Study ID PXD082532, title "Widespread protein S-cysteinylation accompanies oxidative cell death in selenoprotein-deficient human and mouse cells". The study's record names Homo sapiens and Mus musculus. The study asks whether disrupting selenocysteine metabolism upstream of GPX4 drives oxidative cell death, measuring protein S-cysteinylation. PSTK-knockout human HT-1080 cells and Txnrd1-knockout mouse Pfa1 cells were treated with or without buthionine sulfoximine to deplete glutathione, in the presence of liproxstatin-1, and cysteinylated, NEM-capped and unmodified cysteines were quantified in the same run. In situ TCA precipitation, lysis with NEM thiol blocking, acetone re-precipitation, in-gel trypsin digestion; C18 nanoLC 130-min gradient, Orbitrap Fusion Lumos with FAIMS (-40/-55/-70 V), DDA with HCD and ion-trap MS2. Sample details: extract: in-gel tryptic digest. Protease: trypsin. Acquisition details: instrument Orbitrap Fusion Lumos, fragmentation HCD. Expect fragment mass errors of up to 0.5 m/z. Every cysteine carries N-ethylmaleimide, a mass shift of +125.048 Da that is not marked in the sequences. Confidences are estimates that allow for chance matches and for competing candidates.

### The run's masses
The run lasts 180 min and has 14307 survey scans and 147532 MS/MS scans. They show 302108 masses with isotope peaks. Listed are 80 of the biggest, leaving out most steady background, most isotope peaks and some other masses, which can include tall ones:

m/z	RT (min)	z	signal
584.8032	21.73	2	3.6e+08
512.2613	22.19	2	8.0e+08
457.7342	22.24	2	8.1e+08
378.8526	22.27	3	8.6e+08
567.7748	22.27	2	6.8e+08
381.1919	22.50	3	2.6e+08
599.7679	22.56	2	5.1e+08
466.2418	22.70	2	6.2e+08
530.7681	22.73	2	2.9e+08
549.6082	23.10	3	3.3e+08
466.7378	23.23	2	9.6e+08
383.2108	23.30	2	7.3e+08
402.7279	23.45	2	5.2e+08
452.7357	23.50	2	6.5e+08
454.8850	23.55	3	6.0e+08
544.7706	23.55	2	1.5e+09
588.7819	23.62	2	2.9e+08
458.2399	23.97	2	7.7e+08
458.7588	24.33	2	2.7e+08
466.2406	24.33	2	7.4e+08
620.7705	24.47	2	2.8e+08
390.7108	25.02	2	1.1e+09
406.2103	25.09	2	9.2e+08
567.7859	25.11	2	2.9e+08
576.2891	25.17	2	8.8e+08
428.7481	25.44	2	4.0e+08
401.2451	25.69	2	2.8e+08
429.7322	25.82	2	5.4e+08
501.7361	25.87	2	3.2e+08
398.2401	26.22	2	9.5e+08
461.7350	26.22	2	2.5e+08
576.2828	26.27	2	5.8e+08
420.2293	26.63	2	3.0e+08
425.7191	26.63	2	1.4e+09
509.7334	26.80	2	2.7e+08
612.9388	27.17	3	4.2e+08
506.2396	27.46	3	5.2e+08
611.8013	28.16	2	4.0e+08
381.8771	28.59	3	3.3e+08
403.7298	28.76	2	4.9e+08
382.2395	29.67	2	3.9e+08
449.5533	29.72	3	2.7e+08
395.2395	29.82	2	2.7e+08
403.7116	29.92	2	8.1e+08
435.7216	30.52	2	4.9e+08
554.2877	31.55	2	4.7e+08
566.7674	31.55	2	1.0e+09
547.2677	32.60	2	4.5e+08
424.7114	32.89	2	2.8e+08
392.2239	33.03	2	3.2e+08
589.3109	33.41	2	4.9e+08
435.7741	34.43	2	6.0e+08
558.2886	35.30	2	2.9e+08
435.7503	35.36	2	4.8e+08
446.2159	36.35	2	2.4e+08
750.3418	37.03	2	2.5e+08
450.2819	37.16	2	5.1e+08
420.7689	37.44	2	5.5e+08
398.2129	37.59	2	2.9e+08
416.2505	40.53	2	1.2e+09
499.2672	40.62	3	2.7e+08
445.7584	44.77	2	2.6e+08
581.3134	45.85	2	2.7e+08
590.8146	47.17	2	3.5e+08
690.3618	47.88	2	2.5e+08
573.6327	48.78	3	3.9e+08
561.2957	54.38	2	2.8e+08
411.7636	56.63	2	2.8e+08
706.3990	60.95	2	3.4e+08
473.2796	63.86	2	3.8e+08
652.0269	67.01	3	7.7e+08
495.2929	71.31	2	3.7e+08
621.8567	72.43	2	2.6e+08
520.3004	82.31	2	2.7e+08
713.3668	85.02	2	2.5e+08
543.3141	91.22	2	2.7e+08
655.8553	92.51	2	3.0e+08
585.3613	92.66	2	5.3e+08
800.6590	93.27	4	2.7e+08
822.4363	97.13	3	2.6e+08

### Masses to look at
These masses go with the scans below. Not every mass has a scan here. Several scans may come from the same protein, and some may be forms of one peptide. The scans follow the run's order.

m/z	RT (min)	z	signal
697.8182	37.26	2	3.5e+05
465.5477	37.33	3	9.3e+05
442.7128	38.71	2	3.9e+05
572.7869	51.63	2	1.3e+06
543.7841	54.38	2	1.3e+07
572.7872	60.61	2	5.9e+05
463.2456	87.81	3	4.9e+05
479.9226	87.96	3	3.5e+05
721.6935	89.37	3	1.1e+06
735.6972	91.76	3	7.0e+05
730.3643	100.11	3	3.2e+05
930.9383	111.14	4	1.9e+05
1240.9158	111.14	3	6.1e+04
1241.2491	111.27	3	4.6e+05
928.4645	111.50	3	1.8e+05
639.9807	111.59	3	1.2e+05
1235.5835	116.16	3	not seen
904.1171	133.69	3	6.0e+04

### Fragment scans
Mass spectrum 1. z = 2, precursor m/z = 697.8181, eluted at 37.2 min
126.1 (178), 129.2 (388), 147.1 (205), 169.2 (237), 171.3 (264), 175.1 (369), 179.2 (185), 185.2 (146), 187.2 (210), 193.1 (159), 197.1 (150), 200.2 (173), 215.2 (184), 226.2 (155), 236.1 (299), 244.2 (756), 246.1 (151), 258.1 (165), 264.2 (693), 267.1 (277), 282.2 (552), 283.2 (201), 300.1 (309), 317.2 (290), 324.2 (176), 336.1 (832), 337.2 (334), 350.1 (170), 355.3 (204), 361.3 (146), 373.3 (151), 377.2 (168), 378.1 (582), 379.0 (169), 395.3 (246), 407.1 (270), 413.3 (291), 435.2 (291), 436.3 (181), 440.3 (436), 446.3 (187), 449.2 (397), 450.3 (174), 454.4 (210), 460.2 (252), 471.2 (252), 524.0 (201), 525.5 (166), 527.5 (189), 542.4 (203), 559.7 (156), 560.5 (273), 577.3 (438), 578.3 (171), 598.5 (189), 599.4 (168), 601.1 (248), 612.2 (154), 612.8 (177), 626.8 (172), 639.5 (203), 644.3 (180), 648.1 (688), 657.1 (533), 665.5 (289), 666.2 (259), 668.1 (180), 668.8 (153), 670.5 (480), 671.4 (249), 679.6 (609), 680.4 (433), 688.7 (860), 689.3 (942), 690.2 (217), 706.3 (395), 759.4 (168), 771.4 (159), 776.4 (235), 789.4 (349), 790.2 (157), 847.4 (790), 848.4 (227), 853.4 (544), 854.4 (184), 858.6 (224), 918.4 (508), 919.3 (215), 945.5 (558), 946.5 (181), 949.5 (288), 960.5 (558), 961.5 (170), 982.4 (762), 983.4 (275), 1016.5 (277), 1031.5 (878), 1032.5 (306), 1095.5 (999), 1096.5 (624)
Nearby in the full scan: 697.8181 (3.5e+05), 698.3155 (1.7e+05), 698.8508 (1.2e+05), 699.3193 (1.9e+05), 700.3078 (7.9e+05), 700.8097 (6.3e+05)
Putative peptide: [+42.0106]-EKLEM[+15.9949]EMEAAR
Match probability: 0.90
Protein: Non-POU domain-containing octamer-binding protein (NONO, Q15233, Homo sapiens)
Peak annotations: 175.1 -> y1; 246.1 -> y2; 282.2 -> b2-H2O; 300.1 -> b2; 317.2 -> y3; 395.3 -> b3-H2O; 413.3 -> b3; 446.3 -> y4; 542.4 -> b4; 577.3 -> y5; 578.3 -> y5 13C; 688.7 -> parent-H2O++; 706.3 -> y6; 853.4 -> y7; 854.4 -> y7 13C; 949.5 -> b7; 982.4 -> y8; 983.4 -> y8 13C; 1095.5 -> y9; 1096.5 -> y9 13C

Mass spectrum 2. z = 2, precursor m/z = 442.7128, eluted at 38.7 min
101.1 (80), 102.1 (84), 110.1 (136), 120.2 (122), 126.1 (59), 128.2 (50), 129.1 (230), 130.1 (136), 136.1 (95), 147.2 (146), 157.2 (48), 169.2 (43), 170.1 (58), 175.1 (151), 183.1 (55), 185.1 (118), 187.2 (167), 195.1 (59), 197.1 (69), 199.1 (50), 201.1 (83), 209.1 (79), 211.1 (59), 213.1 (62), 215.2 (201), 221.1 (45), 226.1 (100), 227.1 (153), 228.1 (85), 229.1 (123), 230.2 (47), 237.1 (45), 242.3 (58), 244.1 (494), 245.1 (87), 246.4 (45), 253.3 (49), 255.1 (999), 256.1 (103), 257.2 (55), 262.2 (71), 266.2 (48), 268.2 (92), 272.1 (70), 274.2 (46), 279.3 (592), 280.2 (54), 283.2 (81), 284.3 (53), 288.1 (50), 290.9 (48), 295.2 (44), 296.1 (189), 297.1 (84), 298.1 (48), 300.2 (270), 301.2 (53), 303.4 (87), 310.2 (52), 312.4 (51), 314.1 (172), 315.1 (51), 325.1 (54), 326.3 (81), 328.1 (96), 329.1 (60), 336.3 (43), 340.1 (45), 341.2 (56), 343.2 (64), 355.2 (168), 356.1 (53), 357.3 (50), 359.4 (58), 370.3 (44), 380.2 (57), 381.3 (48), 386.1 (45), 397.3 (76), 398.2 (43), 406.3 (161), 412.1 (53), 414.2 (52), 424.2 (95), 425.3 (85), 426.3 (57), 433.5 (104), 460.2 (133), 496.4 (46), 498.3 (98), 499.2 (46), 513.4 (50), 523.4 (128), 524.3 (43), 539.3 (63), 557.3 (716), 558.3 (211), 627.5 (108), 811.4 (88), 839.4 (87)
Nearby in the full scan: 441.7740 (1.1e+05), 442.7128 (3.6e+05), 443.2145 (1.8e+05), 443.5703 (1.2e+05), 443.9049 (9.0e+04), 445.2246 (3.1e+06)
Putative peptide: CVPSEPK
Match probability: 0.98
Protein: 2',5'-phosphodiesterase 12 (PDE12, Q6L8Q7, Homo sapiens)
Peak annotations: 129.1 -> y1-H2O; 147.2 -> y1; 201.1 -> a1; 226.1 -> y2-H2O; 227.1 -> y2-NH3; 244.1 -> y2; 279.3 -> y5++; 300.2 -> a2; 310.2 -> b2-H2O; 328.1 -> b2; 355.2 -> y3-H2O; 460.2 -> y4; 539.3 -> y5-H2O; 557.3 -> y5; 558.3 -> y5 13C

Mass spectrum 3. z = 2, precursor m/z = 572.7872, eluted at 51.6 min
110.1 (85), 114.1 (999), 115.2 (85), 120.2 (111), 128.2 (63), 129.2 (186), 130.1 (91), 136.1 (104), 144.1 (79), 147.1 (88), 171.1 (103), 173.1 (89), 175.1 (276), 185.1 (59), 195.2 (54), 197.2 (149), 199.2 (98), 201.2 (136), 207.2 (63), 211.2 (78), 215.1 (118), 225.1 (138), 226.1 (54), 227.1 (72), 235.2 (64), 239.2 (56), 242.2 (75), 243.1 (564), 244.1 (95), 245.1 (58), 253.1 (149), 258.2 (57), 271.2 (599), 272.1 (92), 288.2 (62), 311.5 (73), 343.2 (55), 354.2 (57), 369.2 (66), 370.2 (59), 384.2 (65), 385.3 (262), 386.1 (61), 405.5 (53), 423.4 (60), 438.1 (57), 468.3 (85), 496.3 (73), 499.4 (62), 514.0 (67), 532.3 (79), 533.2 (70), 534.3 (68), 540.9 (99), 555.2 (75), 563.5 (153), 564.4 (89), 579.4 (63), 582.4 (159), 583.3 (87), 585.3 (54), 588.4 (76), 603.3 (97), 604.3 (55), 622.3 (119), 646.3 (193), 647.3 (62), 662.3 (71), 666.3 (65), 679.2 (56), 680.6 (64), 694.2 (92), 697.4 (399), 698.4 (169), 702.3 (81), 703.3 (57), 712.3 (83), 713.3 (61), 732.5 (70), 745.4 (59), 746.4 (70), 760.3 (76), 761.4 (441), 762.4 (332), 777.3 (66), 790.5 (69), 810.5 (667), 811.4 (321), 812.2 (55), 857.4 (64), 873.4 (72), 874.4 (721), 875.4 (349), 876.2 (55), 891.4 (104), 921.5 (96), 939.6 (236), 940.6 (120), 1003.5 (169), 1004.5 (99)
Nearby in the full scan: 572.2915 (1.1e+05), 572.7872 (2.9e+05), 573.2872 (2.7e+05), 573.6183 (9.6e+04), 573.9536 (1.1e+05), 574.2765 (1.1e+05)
Putative peptide: [+42.0106]-VELDNM[+15.9949]PLR
Match probability: 0.85
Next best: anything else, probability 0.15
Protein: Non-POU domain-containing octamer-binding protein (NONO, Q15233, Homo sapiens)
Peak annotations: 114.1 -> a1; 175.1 -> y1; 243.1 -> a2; 253.1 -> b2-H2O; 271.2 -> b2; 288.2 -> y2; 384.2 -> b3; 385.3 -> y3; 386.1 -> y3 13C; 532.3 -> y4; 646.3 -> y5; 647.3 -> y5 13C; 760.3 -> b6; 761.4 -> y6; 874.4 -> y7; 875.4 -> y7 13C; 1003.5 -> y8; 1004.5 -> y8 13C

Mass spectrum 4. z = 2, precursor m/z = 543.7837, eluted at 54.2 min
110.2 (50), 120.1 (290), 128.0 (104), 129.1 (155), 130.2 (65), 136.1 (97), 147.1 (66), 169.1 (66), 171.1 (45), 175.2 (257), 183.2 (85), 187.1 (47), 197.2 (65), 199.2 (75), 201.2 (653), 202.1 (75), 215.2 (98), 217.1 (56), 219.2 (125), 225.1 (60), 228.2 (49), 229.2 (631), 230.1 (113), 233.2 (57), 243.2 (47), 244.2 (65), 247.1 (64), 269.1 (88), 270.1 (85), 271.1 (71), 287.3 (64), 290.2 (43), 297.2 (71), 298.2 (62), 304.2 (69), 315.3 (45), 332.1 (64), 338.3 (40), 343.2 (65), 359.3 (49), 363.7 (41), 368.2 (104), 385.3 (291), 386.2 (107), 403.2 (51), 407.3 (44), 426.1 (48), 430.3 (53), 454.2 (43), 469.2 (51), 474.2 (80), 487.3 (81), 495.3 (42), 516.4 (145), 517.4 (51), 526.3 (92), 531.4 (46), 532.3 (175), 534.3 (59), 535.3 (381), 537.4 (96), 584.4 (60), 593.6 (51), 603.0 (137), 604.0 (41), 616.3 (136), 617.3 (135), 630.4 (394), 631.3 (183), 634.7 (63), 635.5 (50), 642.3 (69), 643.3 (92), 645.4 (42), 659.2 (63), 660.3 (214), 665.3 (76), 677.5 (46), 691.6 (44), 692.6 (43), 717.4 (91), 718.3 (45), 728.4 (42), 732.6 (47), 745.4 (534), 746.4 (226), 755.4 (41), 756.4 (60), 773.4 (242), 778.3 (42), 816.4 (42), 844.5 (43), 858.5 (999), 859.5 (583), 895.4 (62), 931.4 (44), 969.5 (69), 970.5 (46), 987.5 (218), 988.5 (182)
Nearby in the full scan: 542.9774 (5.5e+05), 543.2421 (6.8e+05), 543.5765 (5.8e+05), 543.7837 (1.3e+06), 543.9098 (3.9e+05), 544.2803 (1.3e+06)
Putative peptide: VELDNMPLR
Match probability: 0.99
Protein: Non-POU domain-containing octamer-binding protein (NONO, Q15233, Homo sapiens)
Peak annotations: 175.2 -> y1; 201.2 -> a2; 229.2 -> b2; 368.2 -> y3-NH3; 385.3 -> y3; 386.2 -> y3 13C; 516.4 -> y4; 517.4 -> y4 13C; 630.4 -> y5; 631.3 -> y5 13C; 728.4 -> y6-NH3; 745.4 -> y6; 746.4 -> y6 13C; 858.5 -> y7; 859.5 -> y7 13C; 895.4 -> b8-NH3; 969.5 -> y8-H2O; 987.5 -> y8

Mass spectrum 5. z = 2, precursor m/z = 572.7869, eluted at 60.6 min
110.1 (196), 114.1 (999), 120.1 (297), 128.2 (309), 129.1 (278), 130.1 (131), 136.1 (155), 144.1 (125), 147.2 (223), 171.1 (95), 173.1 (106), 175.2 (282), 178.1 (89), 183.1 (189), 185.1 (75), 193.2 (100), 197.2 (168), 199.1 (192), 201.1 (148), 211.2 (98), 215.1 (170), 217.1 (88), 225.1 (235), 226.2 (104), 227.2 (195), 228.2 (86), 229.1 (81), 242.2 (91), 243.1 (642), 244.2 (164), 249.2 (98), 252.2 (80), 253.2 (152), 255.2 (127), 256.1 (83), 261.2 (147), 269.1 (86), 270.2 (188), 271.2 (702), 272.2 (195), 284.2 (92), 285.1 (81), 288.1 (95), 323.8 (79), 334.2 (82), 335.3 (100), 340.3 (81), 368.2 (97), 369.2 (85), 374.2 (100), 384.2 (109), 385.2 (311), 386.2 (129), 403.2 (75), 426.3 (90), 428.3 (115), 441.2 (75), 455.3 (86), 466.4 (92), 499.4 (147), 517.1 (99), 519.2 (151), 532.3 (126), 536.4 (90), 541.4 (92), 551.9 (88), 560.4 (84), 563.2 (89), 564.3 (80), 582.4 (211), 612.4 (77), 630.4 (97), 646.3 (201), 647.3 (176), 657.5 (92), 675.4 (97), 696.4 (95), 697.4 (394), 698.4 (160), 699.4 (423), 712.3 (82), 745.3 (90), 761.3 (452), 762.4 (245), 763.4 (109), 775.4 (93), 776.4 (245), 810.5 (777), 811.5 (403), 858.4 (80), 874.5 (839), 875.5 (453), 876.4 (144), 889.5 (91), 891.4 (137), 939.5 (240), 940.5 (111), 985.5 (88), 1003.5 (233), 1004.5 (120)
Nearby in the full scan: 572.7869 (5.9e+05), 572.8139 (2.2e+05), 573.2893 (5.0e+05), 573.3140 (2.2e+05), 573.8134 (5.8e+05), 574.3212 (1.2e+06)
The same precursor as scan 3, but 9 min later. Shared peaks include that scan's y1, y2, y3, y4, y5, y6, y7 and y8.
Putative peptide: [+42.0106]-VELDNM[+15.9949]PLR
Match probability: 0.85
Next best: anything else, probability 0.15
Protein: Non-POU domain-containing octamer-binding protein (NONO, Q15233, Homo sapiens)
Peak annotations: 114.1 -> a1; 175.2 -> y1; 243.1 -> a2; 253.2 -> b2-H2O; 270.2 -> y2-H2O; 271.2 -> b2; 288.1 -> y2; 323.8 -> y5++; 368.2 -> y3-NH3; 384.2 -> b3; 385.2 -> y3; 532.3 -> y4; 646.3 -> y5; 761.3 -> y6; 762.4 -> y6 13C; 874.5 -> y7; 875.5 -> y7 13C; 1003.5 -> y8; 1004.5 -> y8 13C

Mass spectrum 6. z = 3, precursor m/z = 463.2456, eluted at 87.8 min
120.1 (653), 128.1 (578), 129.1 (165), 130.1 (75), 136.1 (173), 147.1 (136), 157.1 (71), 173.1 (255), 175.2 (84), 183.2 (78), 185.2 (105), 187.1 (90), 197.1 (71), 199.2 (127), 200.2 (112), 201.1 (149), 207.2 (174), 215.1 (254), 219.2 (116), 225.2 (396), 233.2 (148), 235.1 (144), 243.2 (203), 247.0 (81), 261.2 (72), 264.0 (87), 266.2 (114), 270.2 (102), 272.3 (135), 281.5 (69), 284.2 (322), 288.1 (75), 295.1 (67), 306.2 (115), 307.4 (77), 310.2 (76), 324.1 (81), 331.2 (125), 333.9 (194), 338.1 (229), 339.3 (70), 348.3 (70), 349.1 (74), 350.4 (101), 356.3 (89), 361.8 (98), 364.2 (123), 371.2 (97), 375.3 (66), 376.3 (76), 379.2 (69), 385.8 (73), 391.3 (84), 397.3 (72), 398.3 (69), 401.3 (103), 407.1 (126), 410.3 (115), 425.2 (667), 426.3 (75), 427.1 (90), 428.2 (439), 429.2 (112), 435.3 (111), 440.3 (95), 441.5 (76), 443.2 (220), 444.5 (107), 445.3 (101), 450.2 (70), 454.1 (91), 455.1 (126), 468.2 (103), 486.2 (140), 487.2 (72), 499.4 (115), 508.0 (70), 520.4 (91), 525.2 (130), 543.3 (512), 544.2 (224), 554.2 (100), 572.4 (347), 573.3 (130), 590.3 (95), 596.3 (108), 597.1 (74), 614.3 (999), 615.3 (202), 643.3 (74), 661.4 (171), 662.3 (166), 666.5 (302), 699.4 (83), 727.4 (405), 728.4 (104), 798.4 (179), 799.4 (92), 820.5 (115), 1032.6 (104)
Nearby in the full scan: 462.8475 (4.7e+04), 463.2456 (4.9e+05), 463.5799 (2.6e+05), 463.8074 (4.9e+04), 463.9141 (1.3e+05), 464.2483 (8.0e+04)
Putative peptide: [+42.0106]-LSLSFALADGSHK
Match probability: 0.85
Next best: anything else, probability 0.15
Protein: 2',5'-phosphodiesterase 12 (PDE12, Q6L8Q7, Homo sapiens)
Peak annotations: 120.1 -> imm. F; 128.1 -> a1; 147.1 -> y1; 225.2 -> b2-H2O; 243.2 -> b2; 272.3 -> y5++; 284.2 -> y2; 331.2 -> b6++; 364.2 -> y7++; 371.2 -> y3; 425.2 -> b4-H2O; 426.3 -> b4-H2O 13C; 428.2 -> y4; 429.2 -> y4 13C; 443.2 -> b4; 525.2 -> y5-H2O; 543.3 -> y5; 544.2 -> y5 13C; 572.4 -> b5-H2O; 590.3 -> b5; 614.3 -> y6; 615.3 -> y6 13C; 643.3 -> b6-H2O; 661.4 -> b6; 727.4 -> y7; 728.4 -> y7 13C; 798.4 -> y8; 799.4 -> y8 13C; 1032.6 -> y10

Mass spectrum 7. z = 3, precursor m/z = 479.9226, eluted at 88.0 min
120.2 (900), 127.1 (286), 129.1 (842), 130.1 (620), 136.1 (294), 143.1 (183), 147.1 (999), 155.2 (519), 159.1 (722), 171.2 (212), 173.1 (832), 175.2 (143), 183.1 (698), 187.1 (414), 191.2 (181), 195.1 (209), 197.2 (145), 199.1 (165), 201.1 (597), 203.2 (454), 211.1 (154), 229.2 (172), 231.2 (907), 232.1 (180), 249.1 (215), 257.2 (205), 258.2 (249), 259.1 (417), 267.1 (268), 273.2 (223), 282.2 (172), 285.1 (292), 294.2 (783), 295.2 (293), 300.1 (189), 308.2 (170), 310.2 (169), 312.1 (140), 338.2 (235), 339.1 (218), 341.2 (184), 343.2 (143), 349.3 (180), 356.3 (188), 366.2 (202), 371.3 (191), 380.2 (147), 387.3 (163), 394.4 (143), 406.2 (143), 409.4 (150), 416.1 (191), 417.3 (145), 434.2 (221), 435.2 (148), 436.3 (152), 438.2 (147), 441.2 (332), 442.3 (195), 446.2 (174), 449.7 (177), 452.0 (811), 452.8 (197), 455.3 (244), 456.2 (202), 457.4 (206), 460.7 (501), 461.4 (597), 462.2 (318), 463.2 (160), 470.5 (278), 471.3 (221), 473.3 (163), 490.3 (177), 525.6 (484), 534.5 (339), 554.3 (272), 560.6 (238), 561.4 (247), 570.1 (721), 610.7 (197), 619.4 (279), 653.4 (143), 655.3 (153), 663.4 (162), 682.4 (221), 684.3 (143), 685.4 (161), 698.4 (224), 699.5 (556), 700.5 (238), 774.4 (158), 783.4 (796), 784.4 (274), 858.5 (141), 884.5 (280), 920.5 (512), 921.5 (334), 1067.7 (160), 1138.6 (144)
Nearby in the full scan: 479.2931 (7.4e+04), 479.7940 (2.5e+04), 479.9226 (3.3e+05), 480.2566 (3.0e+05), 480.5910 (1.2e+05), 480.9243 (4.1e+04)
Putative peptide: [+42.0106]-ASVAFHTQLFFK
Match probability: 0.85
Next best: anything else, probability 0.15
Protein: Exosome complex exonuclease RRP44 (DIS3, Q9Y2L1, Homo sapiens)
Peak annotations: 120.2 -> imm. F; 129.1 -> y1-H2O; 147.1 -> y1; 173.1 -> a2; 201.1 -> b2; 294.2 -> y2; 300.1 -> b3; 343.2 -> a4; 371.3 -> b4; 441.2 -> y3; 460.7 -> y7++; 490.3 -> a5 or b9-H2O++; 534.5 -> y8++; 554.3 -> y4; 570.1 -> y9++; 619.4 -> y10++; 655.3 -> b6; 682.4 -> y5; 783.4 -> y6; 784.4 -> y6 13C; 884.5 -> b8; 920.5 -> y7; 921.5 -> y7 13C; 1067.7 -> y8; 1138.6 -> y9

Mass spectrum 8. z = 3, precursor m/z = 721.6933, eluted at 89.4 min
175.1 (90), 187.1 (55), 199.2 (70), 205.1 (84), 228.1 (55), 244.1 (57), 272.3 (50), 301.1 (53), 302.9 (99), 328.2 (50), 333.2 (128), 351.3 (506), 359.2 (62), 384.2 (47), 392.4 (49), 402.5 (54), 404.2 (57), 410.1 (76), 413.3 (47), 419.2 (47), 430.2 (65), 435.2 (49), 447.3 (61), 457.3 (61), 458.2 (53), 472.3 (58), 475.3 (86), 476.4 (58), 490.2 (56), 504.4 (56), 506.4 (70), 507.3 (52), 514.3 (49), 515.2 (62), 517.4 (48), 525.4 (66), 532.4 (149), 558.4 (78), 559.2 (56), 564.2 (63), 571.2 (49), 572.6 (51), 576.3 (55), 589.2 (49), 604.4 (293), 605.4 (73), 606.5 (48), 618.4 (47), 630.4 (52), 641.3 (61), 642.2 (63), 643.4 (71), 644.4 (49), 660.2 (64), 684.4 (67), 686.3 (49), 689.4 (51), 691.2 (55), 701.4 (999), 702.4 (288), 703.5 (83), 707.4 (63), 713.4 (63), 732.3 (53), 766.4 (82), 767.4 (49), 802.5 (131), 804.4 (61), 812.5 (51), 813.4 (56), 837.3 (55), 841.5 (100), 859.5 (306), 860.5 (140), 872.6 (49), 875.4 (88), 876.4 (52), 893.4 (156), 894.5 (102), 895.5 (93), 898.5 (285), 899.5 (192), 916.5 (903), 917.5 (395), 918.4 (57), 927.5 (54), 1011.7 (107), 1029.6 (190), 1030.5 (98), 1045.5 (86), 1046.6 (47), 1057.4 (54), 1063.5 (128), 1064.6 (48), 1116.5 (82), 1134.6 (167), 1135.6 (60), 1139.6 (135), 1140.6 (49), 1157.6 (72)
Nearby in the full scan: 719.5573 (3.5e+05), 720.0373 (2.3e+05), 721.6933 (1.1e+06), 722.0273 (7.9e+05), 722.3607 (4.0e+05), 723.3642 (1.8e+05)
Putative peptide: FGQAATMEGIGAIGGTPPAFNR
Match probability: 0.99
Protein: Non-POU domain-containing octamer-binding protein (NONO, Q15233, Homo sapiens)
Peak annotations: 175.1 -> y1; 187.1 -> b2-H2O; 205.1 -> b2; 302.9 -> y5++; 333.2 -> b3; 351.3 -> y6++; 404.2 -> b4; 457.3 -> b5-H2O; 475.3 -> b5; 532.4 -> b11++; 576.3 -> b6; 604.4 -> y5; 605.4 -> y5 13C; 684.4 -> y6-NH3; 689.4 -> b7-H2O; 701.4 -> y6; 702.4 -> y6 13C; 707.4 -> b7; 802.5 -> y7; 841.5 -> y8-H2O; 859.5 -> y8; 860.5 -> y8 13C; 875.4 -> b9-H2O; 893.4 -> b9; 894.5 -> b9 13C; 898.5 -> y9-H2O; 916.5 -> y9; 917.5 -> y9 13C; 1011.7 -> y10-H2O; 1029.6 -> y10; 1030.5 -> y10 13C; 1045.5 -> b11-H2O; 1046.6 -> b11-H2O 13C; 1063.5 -> b11; 1064.6 -> b11 13C; 1134.6 -> b12; 1135.6 -> b12 13C; 1139.6 -> y12-H2O; 1157.6 -> y12

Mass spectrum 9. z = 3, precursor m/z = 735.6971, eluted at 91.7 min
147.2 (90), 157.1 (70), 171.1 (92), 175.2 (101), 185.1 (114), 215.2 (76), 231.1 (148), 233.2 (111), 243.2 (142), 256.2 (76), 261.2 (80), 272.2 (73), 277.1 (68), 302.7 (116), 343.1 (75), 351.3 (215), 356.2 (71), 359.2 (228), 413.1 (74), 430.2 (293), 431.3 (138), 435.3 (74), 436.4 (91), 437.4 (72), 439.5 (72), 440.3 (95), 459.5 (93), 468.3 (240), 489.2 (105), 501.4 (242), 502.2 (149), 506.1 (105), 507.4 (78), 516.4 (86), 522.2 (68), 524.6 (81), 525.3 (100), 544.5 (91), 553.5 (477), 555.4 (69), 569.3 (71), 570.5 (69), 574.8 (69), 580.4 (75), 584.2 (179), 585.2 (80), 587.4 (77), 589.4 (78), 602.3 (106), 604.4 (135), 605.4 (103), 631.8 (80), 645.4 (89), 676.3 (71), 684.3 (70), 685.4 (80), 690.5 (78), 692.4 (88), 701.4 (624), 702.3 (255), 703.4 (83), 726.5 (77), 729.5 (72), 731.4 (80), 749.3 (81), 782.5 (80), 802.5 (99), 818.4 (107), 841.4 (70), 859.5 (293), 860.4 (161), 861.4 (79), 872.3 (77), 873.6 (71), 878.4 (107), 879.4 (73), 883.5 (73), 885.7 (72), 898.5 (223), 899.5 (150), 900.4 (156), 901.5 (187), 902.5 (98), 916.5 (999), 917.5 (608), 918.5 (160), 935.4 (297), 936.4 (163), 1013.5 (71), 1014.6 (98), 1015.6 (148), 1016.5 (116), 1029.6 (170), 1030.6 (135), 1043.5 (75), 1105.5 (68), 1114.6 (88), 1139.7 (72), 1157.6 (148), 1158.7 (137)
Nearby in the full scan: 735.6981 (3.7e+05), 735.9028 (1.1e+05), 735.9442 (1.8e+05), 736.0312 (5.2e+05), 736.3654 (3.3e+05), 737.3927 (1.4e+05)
Against scan 8, this peptide measures about 42.01 Da heavier. The peaks in common include scan 8's y5++, y6, y6++, y7, y8, y9, y10 and y12. Moved by the same mass, divided by the ion's charge: scan 8's b7 to 749.3, b9 to 935.4, b11 to 1105.5, b11++ to 553.5.
Putative peptide: [+26.0157]-FGQAATM[+15.9949]EGIGAIGGTPPAFNR
Match probability: 0.70
Next best: anything else, probability 0.30
Protein: Non-POU domain-containing octamer-binding protein (NONO, Q15233, Homo sapiens), if the peptide is right
Peak annotations: 157.1 -> y1-H2O; 175.2 -> y1; 231.1 -> b2; 272.2 -> y2-NH3; 302.7 -> y5++; 351.3 -> y6++; 359.2 -> b3; 413.1 -> b4-NH3; 430.2 -> b4; 436.4 -> y3; 501.4 -> b5; 507.4 -> y4; 544.5 -> b11-H2O++; 553.5 -> b11++; 587.4 -> y5-NH3; 602.3 -> b6; 604.4 -> y5; 645.4 -> b13++; 701.4 -> y6; 749.3 -> b7; 802.5 -> y7; 859.5 -> y8; 878.4 -> b8; 879.4 -> b8 13C; 885.7 -> b19++; 898.5 -> y9-H2O; 916.5 -> y9; 917.5 -> y9 13C; 935.4 -> b9; 936.4 -> b9 13C; 1029.6 -> y10; 1030.6 -> y10 13C; 1105.5 -> b11; 1157.6 -> y12; 1158.7 -> y12 13C

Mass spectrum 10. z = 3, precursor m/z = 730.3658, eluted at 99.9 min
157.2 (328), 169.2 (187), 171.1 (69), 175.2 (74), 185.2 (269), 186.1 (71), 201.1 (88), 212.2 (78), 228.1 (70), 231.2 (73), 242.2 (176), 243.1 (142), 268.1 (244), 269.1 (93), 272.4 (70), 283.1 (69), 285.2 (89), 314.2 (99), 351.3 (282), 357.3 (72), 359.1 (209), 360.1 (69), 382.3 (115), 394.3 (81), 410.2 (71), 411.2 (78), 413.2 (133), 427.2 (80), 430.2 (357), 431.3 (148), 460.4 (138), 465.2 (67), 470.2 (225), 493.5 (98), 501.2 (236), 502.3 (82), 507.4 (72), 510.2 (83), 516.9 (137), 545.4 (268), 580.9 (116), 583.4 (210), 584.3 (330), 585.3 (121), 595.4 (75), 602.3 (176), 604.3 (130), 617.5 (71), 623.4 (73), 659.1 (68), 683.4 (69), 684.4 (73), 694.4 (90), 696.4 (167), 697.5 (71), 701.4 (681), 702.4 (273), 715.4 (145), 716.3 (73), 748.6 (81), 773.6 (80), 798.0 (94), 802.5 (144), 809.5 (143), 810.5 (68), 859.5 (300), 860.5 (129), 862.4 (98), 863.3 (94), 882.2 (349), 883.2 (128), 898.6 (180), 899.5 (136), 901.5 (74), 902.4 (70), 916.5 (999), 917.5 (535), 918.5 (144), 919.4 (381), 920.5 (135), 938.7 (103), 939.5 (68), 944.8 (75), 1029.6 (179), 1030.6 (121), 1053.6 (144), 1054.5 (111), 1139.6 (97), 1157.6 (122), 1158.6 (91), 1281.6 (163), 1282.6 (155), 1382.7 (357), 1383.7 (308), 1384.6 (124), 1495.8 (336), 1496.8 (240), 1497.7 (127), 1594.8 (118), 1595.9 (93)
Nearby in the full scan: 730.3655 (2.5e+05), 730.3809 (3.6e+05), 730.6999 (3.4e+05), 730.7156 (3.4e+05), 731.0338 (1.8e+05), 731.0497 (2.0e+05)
Relative to scan 8, this peptide measures about 26.02 Da heavier. The peaks in common include scan 8's y5, y6, y6++, y7, y8, y9, y10 and y12. Moved by the same mass: scan 8's b2 to 231.2, b3 to 359.1, b4 to 430.2, b5 to 501.2, b6 to 602.3.
Putative peptide: [+26.0157]-FGQAATMEGIGAIGGTPPAFNR
Match probability: 0.80
Next best: anything else, probability 0.20
Protein: Non-POU domain-containing octamer-binding protein (NONO, Q15233, Homo sapiens), if the peptide is right
Peak annotations: 157.2 -> y1-H2O; 175.2 -> y1; 231.2 -> b2; 351.3 -> y6++; 359.1 -> b3; 360.1 -> b3 13C; 413.2 -> b4-NH3; 430.2 -> b4; 460.4 -> b9++; 501.2 -> b5; 502.3 -> b5 13C; 507.4 -> y4; 545.4 -> b11++; 580.9 -> b12++; 584.3 -> b6-H2O; 602.3 -> b6; 604.3 -> y5; 683.4 -> y6-H2O; 684.4 -> y6-NH3; 694.4 -> b15++; 701.4 -> y6; 702.4 -> y6 13C; 715.4 -> b7-H2O; 802.5 -> y7; 859.5 -> y8; 860.5 -> y8 13C; 862.4 -> b8; 901.5 -> b9-H2O; 916.5 -> y9; 917.5 -> y9 13C; 919.4 -> b9; 920.5 -> b9 13C; 1029.6 -> y10; 1030.6 -> y10 13C; 1139.6 -> y12-H2O; 1157.6 -> y12; 1158.6 -> y12 13C

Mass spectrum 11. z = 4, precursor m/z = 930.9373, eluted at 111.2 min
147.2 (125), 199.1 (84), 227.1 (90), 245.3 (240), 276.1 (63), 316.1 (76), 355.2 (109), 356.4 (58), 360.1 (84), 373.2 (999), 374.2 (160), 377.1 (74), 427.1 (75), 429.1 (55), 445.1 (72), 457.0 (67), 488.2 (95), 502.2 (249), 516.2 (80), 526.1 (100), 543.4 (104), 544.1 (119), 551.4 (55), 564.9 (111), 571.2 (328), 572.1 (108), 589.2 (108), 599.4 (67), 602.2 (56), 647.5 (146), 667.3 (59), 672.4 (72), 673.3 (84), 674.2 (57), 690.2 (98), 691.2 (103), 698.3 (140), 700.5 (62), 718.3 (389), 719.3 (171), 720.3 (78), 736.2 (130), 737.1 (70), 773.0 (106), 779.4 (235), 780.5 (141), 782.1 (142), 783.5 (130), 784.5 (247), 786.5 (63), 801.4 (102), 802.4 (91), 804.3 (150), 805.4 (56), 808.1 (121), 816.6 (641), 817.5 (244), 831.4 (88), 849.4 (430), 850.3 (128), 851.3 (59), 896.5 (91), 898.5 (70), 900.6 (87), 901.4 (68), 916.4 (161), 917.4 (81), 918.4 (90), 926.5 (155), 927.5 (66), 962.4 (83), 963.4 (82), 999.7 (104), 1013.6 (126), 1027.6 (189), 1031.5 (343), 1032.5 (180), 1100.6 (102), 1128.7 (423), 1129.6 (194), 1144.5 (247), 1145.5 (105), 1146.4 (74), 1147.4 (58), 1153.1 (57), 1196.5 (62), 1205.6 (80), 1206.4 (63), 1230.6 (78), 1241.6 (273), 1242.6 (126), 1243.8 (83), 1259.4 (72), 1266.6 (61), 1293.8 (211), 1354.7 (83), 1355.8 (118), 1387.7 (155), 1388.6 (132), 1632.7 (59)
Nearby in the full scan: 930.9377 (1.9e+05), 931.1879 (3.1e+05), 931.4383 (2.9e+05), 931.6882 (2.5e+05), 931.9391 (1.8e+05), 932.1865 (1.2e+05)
Putative peptide: CSEGSFLLTTFPRPVTVEPM[+15.9949]DQLDDEEGLPEK
Match probability: 0.99
Protein: Non-POU domain-containing octamer-binding protein (NONO, Q15233, Homo sapiens)
Peak annotations: 147.2 -> y1; 276.1 -> y2; 316.1 -> b2; 355.2 -> y3-H2O; 373.2 -> y3; 374.2 -> y3 13C; 427.1 -> b3-H2O; 445.1 -> b3; 502.2 -> b4; 516.2 -> y9++; 543.4 -> y5; 571.2 -> b5-H2O; 572.1 -> b5-H2O 13C; 589.2 -> b5; 672.4 -> y6; 718.3 -> b6-H2O; 719.3 -> b6-H2O 13C; 736.2 -> b6; 737.1 -> b6 13C; 801.4 -> y7; 804.3 -> y21+++; 816.6 -> y14++; 831.4 -> b7-H2O or b14++; 849.4 -> b7; 850.3 -> b7 13C; 898.5 -> y8-H2O; 916.4 -> y8; 917.4 -> y8 13C; 926.5 -> parent-H2O++++; 962.4 -> b8; 1031.5 -> y9; 1032.5 -> y9 13C; 1144.5 -> y10; 1145.5 -> y10 13C; 1196.5 -> y21-H2O++; 1205.6 -> y21++; 1387.7 -> y12; 1388.6 -> y12 13C

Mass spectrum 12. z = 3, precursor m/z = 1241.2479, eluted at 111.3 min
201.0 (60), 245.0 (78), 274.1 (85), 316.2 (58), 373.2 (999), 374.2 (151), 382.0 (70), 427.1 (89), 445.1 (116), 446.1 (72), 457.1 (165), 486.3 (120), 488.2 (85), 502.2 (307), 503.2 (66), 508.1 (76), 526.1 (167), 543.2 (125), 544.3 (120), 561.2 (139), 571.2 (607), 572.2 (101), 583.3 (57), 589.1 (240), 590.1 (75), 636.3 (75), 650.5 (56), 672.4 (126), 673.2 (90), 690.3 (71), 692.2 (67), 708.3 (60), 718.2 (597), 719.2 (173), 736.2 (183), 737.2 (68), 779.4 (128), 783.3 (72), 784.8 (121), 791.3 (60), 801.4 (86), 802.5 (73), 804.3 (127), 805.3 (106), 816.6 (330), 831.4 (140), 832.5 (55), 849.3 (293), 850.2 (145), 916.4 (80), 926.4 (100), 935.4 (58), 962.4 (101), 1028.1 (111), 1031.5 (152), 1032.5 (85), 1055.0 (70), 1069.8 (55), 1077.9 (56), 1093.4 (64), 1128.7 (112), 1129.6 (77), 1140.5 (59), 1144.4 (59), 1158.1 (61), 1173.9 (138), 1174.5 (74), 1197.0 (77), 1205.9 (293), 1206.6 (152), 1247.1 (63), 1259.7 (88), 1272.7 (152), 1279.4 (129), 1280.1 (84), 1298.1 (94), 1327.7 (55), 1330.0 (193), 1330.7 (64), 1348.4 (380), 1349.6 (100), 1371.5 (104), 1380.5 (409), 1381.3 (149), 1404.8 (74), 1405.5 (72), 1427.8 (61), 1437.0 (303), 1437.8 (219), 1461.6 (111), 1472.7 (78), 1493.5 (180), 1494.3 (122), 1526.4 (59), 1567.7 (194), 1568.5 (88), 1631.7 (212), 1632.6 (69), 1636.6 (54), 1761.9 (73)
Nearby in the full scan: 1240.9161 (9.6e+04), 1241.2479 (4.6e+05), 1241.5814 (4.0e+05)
Putative peptide: CSEGSFLLTTFPRPVTVEPM[+15.9949]DQLDDEEGLPEK picked at isotope +1
Match probability: 0.95
Protein: Non-POU domain-containing octamer-binding protein (NONO, Q15233, Homo sapiens)
Peak annotations: 201.0 -> a1; 316.2 -> b2; 373.2 -> y3; 374.2 -> y3 13C; 427.1 -> b3-H2O; 445.1 -> b3; 486.3 -> y4; 502.2 -> b4; 503.2 -> b4 13C; 543.2 -> y5; 561.2 -> a5; 571.2 -> b5-H2O; 572.2 -> b5-H2O 13C; 589.1 -> b5; 590.1 -> b5 13C; 672.4 -> y6; 708.3 -> a6; 718.2 -> b6-H2O; 719.2 -> b6-H2O 13C; 736.2 -> b6; 737.2 -> b6 13C; 801.4 -> y7; 804.3 -> y21+++; 816.6 -> y14++; 831.4 -> b14++ or b7-H2O; 849.3 -> b7; 850.2 -> b7 13C; 916.4 -> y8; 962.4 -> b8; 1031.5 -> y9; 1032.5 -> y9 13C; 1144.4 -> y10; 1205.9 -> y21++; 1272.7 -> y11; 1279.4 -> y22++; 1280.1 -> b22-H2O++; 1330.0 -> y23++; 1380.5 -> y24++; 1427.8 -> y25-H2O++; 1437.0 -> y25++; 1493.5 -> y26++; 1631.7 -> y14; 1632.6 -> y14 13C

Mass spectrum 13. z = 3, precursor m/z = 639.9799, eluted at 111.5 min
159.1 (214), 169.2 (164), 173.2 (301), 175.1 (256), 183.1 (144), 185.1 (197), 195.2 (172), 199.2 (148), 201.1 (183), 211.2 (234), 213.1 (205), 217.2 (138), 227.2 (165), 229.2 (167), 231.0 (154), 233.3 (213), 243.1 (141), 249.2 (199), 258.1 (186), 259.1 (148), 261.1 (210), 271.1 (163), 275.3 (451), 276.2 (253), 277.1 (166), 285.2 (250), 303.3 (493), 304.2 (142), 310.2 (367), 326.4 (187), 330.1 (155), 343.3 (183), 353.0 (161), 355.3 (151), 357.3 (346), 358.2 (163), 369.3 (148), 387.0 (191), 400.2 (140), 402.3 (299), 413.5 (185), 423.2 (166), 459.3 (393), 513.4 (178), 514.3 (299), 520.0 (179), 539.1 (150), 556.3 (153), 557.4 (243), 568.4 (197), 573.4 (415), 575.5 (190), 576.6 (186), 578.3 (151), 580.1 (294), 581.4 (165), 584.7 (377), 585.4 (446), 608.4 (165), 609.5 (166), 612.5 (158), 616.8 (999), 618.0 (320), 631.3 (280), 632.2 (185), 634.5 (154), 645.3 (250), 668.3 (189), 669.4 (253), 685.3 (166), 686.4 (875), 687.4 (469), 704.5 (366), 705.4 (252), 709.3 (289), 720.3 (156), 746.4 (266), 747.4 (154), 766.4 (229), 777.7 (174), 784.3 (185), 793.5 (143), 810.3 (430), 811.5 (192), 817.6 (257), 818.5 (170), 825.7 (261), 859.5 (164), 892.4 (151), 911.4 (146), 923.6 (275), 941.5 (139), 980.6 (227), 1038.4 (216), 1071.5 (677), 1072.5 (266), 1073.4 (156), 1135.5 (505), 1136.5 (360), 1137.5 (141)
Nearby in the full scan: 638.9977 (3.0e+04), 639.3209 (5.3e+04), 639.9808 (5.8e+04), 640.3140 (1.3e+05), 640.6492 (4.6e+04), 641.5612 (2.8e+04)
Putative peptide: [+42.0106]-LFVGNLPPDITEEEM[+15.9949]R
Match probability: 0.85
Next best: anything else, probability 0.15
Protein: Non-POU domain-containing octamer-binding protein (NONO, Q15233, Homo sapiens)
Peak annotations: 175.1 -> y1; 275.3 -> a2; 285.2 -> b2-H2O; 303.3 -> b2; 355.3 -> y5++; 402.3 -> b3; 459.3 -> b4; 556.3 -> b5-NH3; 568.4 -> y9++; 573.4 -> b5; 616.8 -> y10++; 669.4 -> b6-NH3; 686.4 -> b6; 687.4 -> b6 13C; 709.3 -> y5; 766.4 -> b7-NH3; 810.3 -> y6; 811.5 -> y6 13C; 1038.4 -> y8; 1135.5 -> y9; 1136.5 -> y9 13C

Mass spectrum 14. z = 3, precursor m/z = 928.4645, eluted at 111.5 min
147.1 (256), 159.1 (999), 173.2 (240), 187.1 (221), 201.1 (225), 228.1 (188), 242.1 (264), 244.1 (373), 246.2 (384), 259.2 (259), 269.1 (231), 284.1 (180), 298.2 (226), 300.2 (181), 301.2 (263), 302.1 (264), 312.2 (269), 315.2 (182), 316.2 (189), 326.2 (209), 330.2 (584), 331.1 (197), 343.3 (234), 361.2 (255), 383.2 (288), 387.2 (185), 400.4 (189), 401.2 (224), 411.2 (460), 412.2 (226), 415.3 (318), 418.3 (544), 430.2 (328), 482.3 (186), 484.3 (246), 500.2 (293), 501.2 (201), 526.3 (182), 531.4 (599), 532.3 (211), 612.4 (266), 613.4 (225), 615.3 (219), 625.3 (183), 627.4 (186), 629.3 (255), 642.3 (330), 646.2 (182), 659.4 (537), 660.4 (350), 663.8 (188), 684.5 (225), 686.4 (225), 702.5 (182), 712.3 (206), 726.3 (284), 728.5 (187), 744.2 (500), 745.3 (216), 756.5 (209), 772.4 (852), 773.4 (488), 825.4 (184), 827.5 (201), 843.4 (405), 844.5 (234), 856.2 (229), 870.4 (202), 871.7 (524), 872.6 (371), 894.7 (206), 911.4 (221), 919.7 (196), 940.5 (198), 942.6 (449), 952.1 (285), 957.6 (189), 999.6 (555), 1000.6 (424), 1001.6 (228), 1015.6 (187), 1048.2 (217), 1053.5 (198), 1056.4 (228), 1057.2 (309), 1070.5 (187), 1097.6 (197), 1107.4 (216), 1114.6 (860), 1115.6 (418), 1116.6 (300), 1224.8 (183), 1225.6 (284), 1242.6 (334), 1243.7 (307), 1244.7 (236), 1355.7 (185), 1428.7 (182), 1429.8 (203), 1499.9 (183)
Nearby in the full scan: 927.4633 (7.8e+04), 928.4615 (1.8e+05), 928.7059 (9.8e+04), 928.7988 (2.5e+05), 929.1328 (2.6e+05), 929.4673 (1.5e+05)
Putative peptide: EEAVAEDVLNVDAWQDGAVLQIGDVK
Match probability: 0.99
Protein: 2',5'-phosphodiesterase 12 (PDE12, Q6L8Q7, Homo sapiens)
Peak annotations: 147.1 -> y1; 159.1 -> imm. W; 228.1 -> y2-H2O; 246.2 -> y2; 259.2 -> b2; 302.1 -> a3; 330.2 -> b3; 361.2 -> y3; 401.2 -> y4-NH3 or a4; 411.2 -> b4-H2O; 418.3 -> y4; 500.2 -> b5; 531.4 -> y5; 532.3 -> y5 13C; 629.3 -> b6; 659.4 -> y6; 726.3 -> b7-H2O; 744.2 -> b7; 745.3 -> b7 13C; 772.4 -> y7; 773.4 -> y7 13C; 843.4 -> b8; 844.5 -> b8 13C; 871.7 -> y8; 872.6 -> y8 13C; 942.6 -> y9; 999.6 -> y10; 1000.6 -> y10 13C; 1053.5 -> b10-NH3; 1070.5 -> b10; 1097.6 -> y11-NH3; 1114.6 -> y11; 1115.6 -> y11 13C; 1225.6 -> y12-NH3; 1242.6 -> y12; 1243.7 -> y12 13C; 1355.7 -> b13; 1428.7 -> y13; 1429.8 -> y13 13C; 1499.9 -> y14

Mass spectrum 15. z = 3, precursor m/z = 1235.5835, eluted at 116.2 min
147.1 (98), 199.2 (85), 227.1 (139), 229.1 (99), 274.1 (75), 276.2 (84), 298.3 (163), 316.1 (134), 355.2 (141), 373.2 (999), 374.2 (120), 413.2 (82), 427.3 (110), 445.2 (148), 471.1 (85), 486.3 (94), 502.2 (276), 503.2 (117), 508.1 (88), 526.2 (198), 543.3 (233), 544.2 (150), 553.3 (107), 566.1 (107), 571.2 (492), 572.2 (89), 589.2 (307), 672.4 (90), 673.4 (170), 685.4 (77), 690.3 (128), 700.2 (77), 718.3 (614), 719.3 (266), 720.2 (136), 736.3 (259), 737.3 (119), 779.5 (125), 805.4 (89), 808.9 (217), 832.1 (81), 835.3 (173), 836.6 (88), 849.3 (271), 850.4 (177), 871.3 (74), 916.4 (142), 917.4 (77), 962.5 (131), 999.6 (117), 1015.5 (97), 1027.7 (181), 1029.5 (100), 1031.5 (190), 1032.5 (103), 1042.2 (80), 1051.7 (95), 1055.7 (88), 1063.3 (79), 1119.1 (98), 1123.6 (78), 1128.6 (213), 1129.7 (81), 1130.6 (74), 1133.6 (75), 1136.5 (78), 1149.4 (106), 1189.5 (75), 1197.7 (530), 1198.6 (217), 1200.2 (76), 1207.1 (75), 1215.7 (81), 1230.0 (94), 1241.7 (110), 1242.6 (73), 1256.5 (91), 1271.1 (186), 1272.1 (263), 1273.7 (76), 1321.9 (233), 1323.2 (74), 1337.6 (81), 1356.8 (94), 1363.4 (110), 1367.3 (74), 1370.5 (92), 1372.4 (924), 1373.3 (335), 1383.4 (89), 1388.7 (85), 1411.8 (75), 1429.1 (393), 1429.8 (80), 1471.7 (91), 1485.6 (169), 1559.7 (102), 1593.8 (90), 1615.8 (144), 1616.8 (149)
Relative to scan 11, this peptide measures about 15.99 Da lighter. The peaks in common include scan 11's b8, y1, y2, y3, y5, y6, y8 and y9. Moved by the same mass, divided by the ion's charge: that scan's y21++ to 1197.7.
Putative peptide: CSEGSFLLTTFPRPVTVEPMDQLDDEEGLPEK
Match probability: 0.99
Protein: Non-POU domain-containing octamer-binding protein (NONO, Q15233, Homo sapiens)
Peak annotations: 147.1 -> y1; 276.2 -> y2; 316.1 -> b2; 355.2 -> y3-H2O; 373.2 -> y3; 374.2 -> y3 13C; 445.2 -> b3; 486.3 -> y4; 502.2 -> b4; 503.2 -> b4 13C; 543.3 -> y5; 571.2 -> b5-H2O; 572.2 -> b5-H2O 13C; 589.2 -> b5; 672.4 -> y6; 718.3 -> b6-H2O; 719.3 -> b6-H2O 13C; 736.3 -> b6; 737.3 -> b6 13C; 849.3 -> b7; 850.4 -> b7 13C; 916.4 -> y8; 917.4 -> y8 13C; 962.5 -> b8; 1031.5 -> y9; 1032.5 -> y9 13C; 1063.3 -> b9; 1136.5 -> a10; 1197.7 -> y21++; 1271.1 -> y22++; 1272.1 -> b22-H2O++; 1321.9 -> y23++; 1337.6 -> b23++; 1372.4 -> y24++; 1429.1 -> y25++; 1615.8 -> y14; 1616.8 -> y14 13C

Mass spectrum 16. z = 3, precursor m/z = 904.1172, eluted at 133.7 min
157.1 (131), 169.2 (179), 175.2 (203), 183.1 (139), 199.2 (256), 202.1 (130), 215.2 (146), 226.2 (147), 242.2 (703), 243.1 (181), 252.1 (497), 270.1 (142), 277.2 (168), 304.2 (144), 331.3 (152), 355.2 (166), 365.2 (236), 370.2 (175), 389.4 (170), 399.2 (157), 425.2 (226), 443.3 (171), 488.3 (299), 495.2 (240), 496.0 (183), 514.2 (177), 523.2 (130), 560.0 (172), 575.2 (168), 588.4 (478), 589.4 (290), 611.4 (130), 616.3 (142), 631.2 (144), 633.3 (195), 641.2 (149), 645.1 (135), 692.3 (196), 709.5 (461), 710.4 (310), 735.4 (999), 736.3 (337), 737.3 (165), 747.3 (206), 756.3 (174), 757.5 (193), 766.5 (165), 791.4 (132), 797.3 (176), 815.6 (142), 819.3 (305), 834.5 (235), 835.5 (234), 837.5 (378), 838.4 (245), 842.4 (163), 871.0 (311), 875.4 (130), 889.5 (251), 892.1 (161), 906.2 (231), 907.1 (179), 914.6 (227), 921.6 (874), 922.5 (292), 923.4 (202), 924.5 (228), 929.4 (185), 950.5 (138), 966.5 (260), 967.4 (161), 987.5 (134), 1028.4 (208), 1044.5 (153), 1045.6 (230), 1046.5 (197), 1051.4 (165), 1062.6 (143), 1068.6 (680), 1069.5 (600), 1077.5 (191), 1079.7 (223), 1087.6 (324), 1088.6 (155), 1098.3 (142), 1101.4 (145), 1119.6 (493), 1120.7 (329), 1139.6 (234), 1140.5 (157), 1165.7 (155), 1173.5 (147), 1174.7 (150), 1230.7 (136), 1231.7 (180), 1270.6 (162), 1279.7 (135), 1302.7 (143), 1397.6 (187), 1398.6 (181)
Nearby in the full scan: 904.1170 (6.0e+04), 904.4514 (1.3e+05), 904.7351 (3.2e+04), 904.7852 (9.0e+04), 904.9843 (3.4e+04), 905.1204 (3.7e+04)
Putative peptide: [+42.0106]-NLPQYVSNELLEEAFSVFGQVER
Match probability: 0.85
Next best: anything else, probability 0.15
Protein: Non-POU domain-containing octamer-binding protein (NONO, Q15233, Homo sapiens)
Peak annotations: 157.1 -> b1; 175.2 -> y1; 202.1 -> y3++; 242.2 -> a2; 252.1 -> b2-H2O; 270.1 -> b2; 304.2 -> y2; 588.4 -> y5; 735.4 -> y6; 736.3 -> y6 13C; 834.5 -> y7; 921.6 -> y8; 922.5 -> y8 13C; 1068.6 -> y9; 1087.6 -> b9; 1088.6 -> b9 13C; 1139.6 -> y10; 1140.5 -> y10 13C; 1397.6 -> y12; 1398.6 -> y12 13C

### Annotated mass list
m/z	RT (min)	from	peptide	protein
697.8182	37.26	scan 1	[+42.0106]-EKLEM[+15.9949]EMEAAR	NONO
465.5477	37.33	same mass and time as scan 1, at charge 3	[+42.0106]-EKLEM[+15.9949]EMEAAR	NONO
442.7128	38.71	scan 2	CVPSEPK	PDE12
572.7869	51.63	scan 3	[+42.0106]-VELDNM[+15.9949]PLR	NONO
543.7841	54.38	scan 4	VELDNMPLR	NONO
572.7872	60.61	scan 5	[+42.0106]-VELDNM[+15.9949]PLR	NONO
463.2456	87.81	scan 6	[+42.0106]-LSLSFALADGSHK	PDE12
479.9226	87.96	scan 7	[+42.0106]-ASVAFHTQLFFK	DIS3
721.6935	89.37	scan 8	FGQAATMEGIGAIGGTPPAFNR	NONO
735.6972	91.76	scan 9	[+26.0157]-FGQAATM[+15.9949]EGIGAIGGTPPAFNR (uncertain)	NONO, if the peptide is right
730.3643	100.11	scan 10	[+26.0157]-FGQAATMEGIGAIGGTPPAFNR (uncertain)	NONO, if the peptide is right
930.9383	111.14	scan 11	CSEGSFLLTTFPRPVTVEPM[+15.9949]DQLDDEEGLPEK	NONO
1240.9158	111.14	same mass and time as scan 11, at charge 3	CSEGSFLLTTFPRPVTVEPM[+15.9949]DQLDDEEGLPEK	NONO
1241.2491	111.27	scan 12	CSEGSFLLTTFPRPVTVEPM[+15.9949]DQLDDEEGLPEK picked at isotope +1	NONO
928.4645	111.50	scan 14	EEAVAEDVLNVDAWQDGAVLQIGDVK	PDE12
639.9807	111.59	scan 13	[+42.0106]-LFVGNLPPDITEEEM[+15.9949]R	NONO
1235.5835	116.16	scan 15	CSEGSFLLTTFPRPVTVEPMDQLDDEEGLPEK	NONO
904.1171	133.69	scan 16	[+42.0106]-NLPQYVSNELLEEAFSVFGQVER	NONO

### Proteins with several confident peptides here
- Scans 1, 3, 4, 5, 8, 11, 12, 13, 15 and 16: 6 peptides of Non-POU domain-containing octamer-binding protein (NONO, Q15233, Homo sapiens). These scans cover residues 76-91, 127-135, 154-176, 208-239, 294-304 and 435-456 of its 471 residues. Scans 9 and 10 may belong here too.
- Scans 2, 6 and 14: 3 peptides of 2',5'-phosphodiesterase 12 (PDE12, Q6L8Q7, Homo sapiens). These scans cover residues 42-61 and 129-154 of its 609 residues.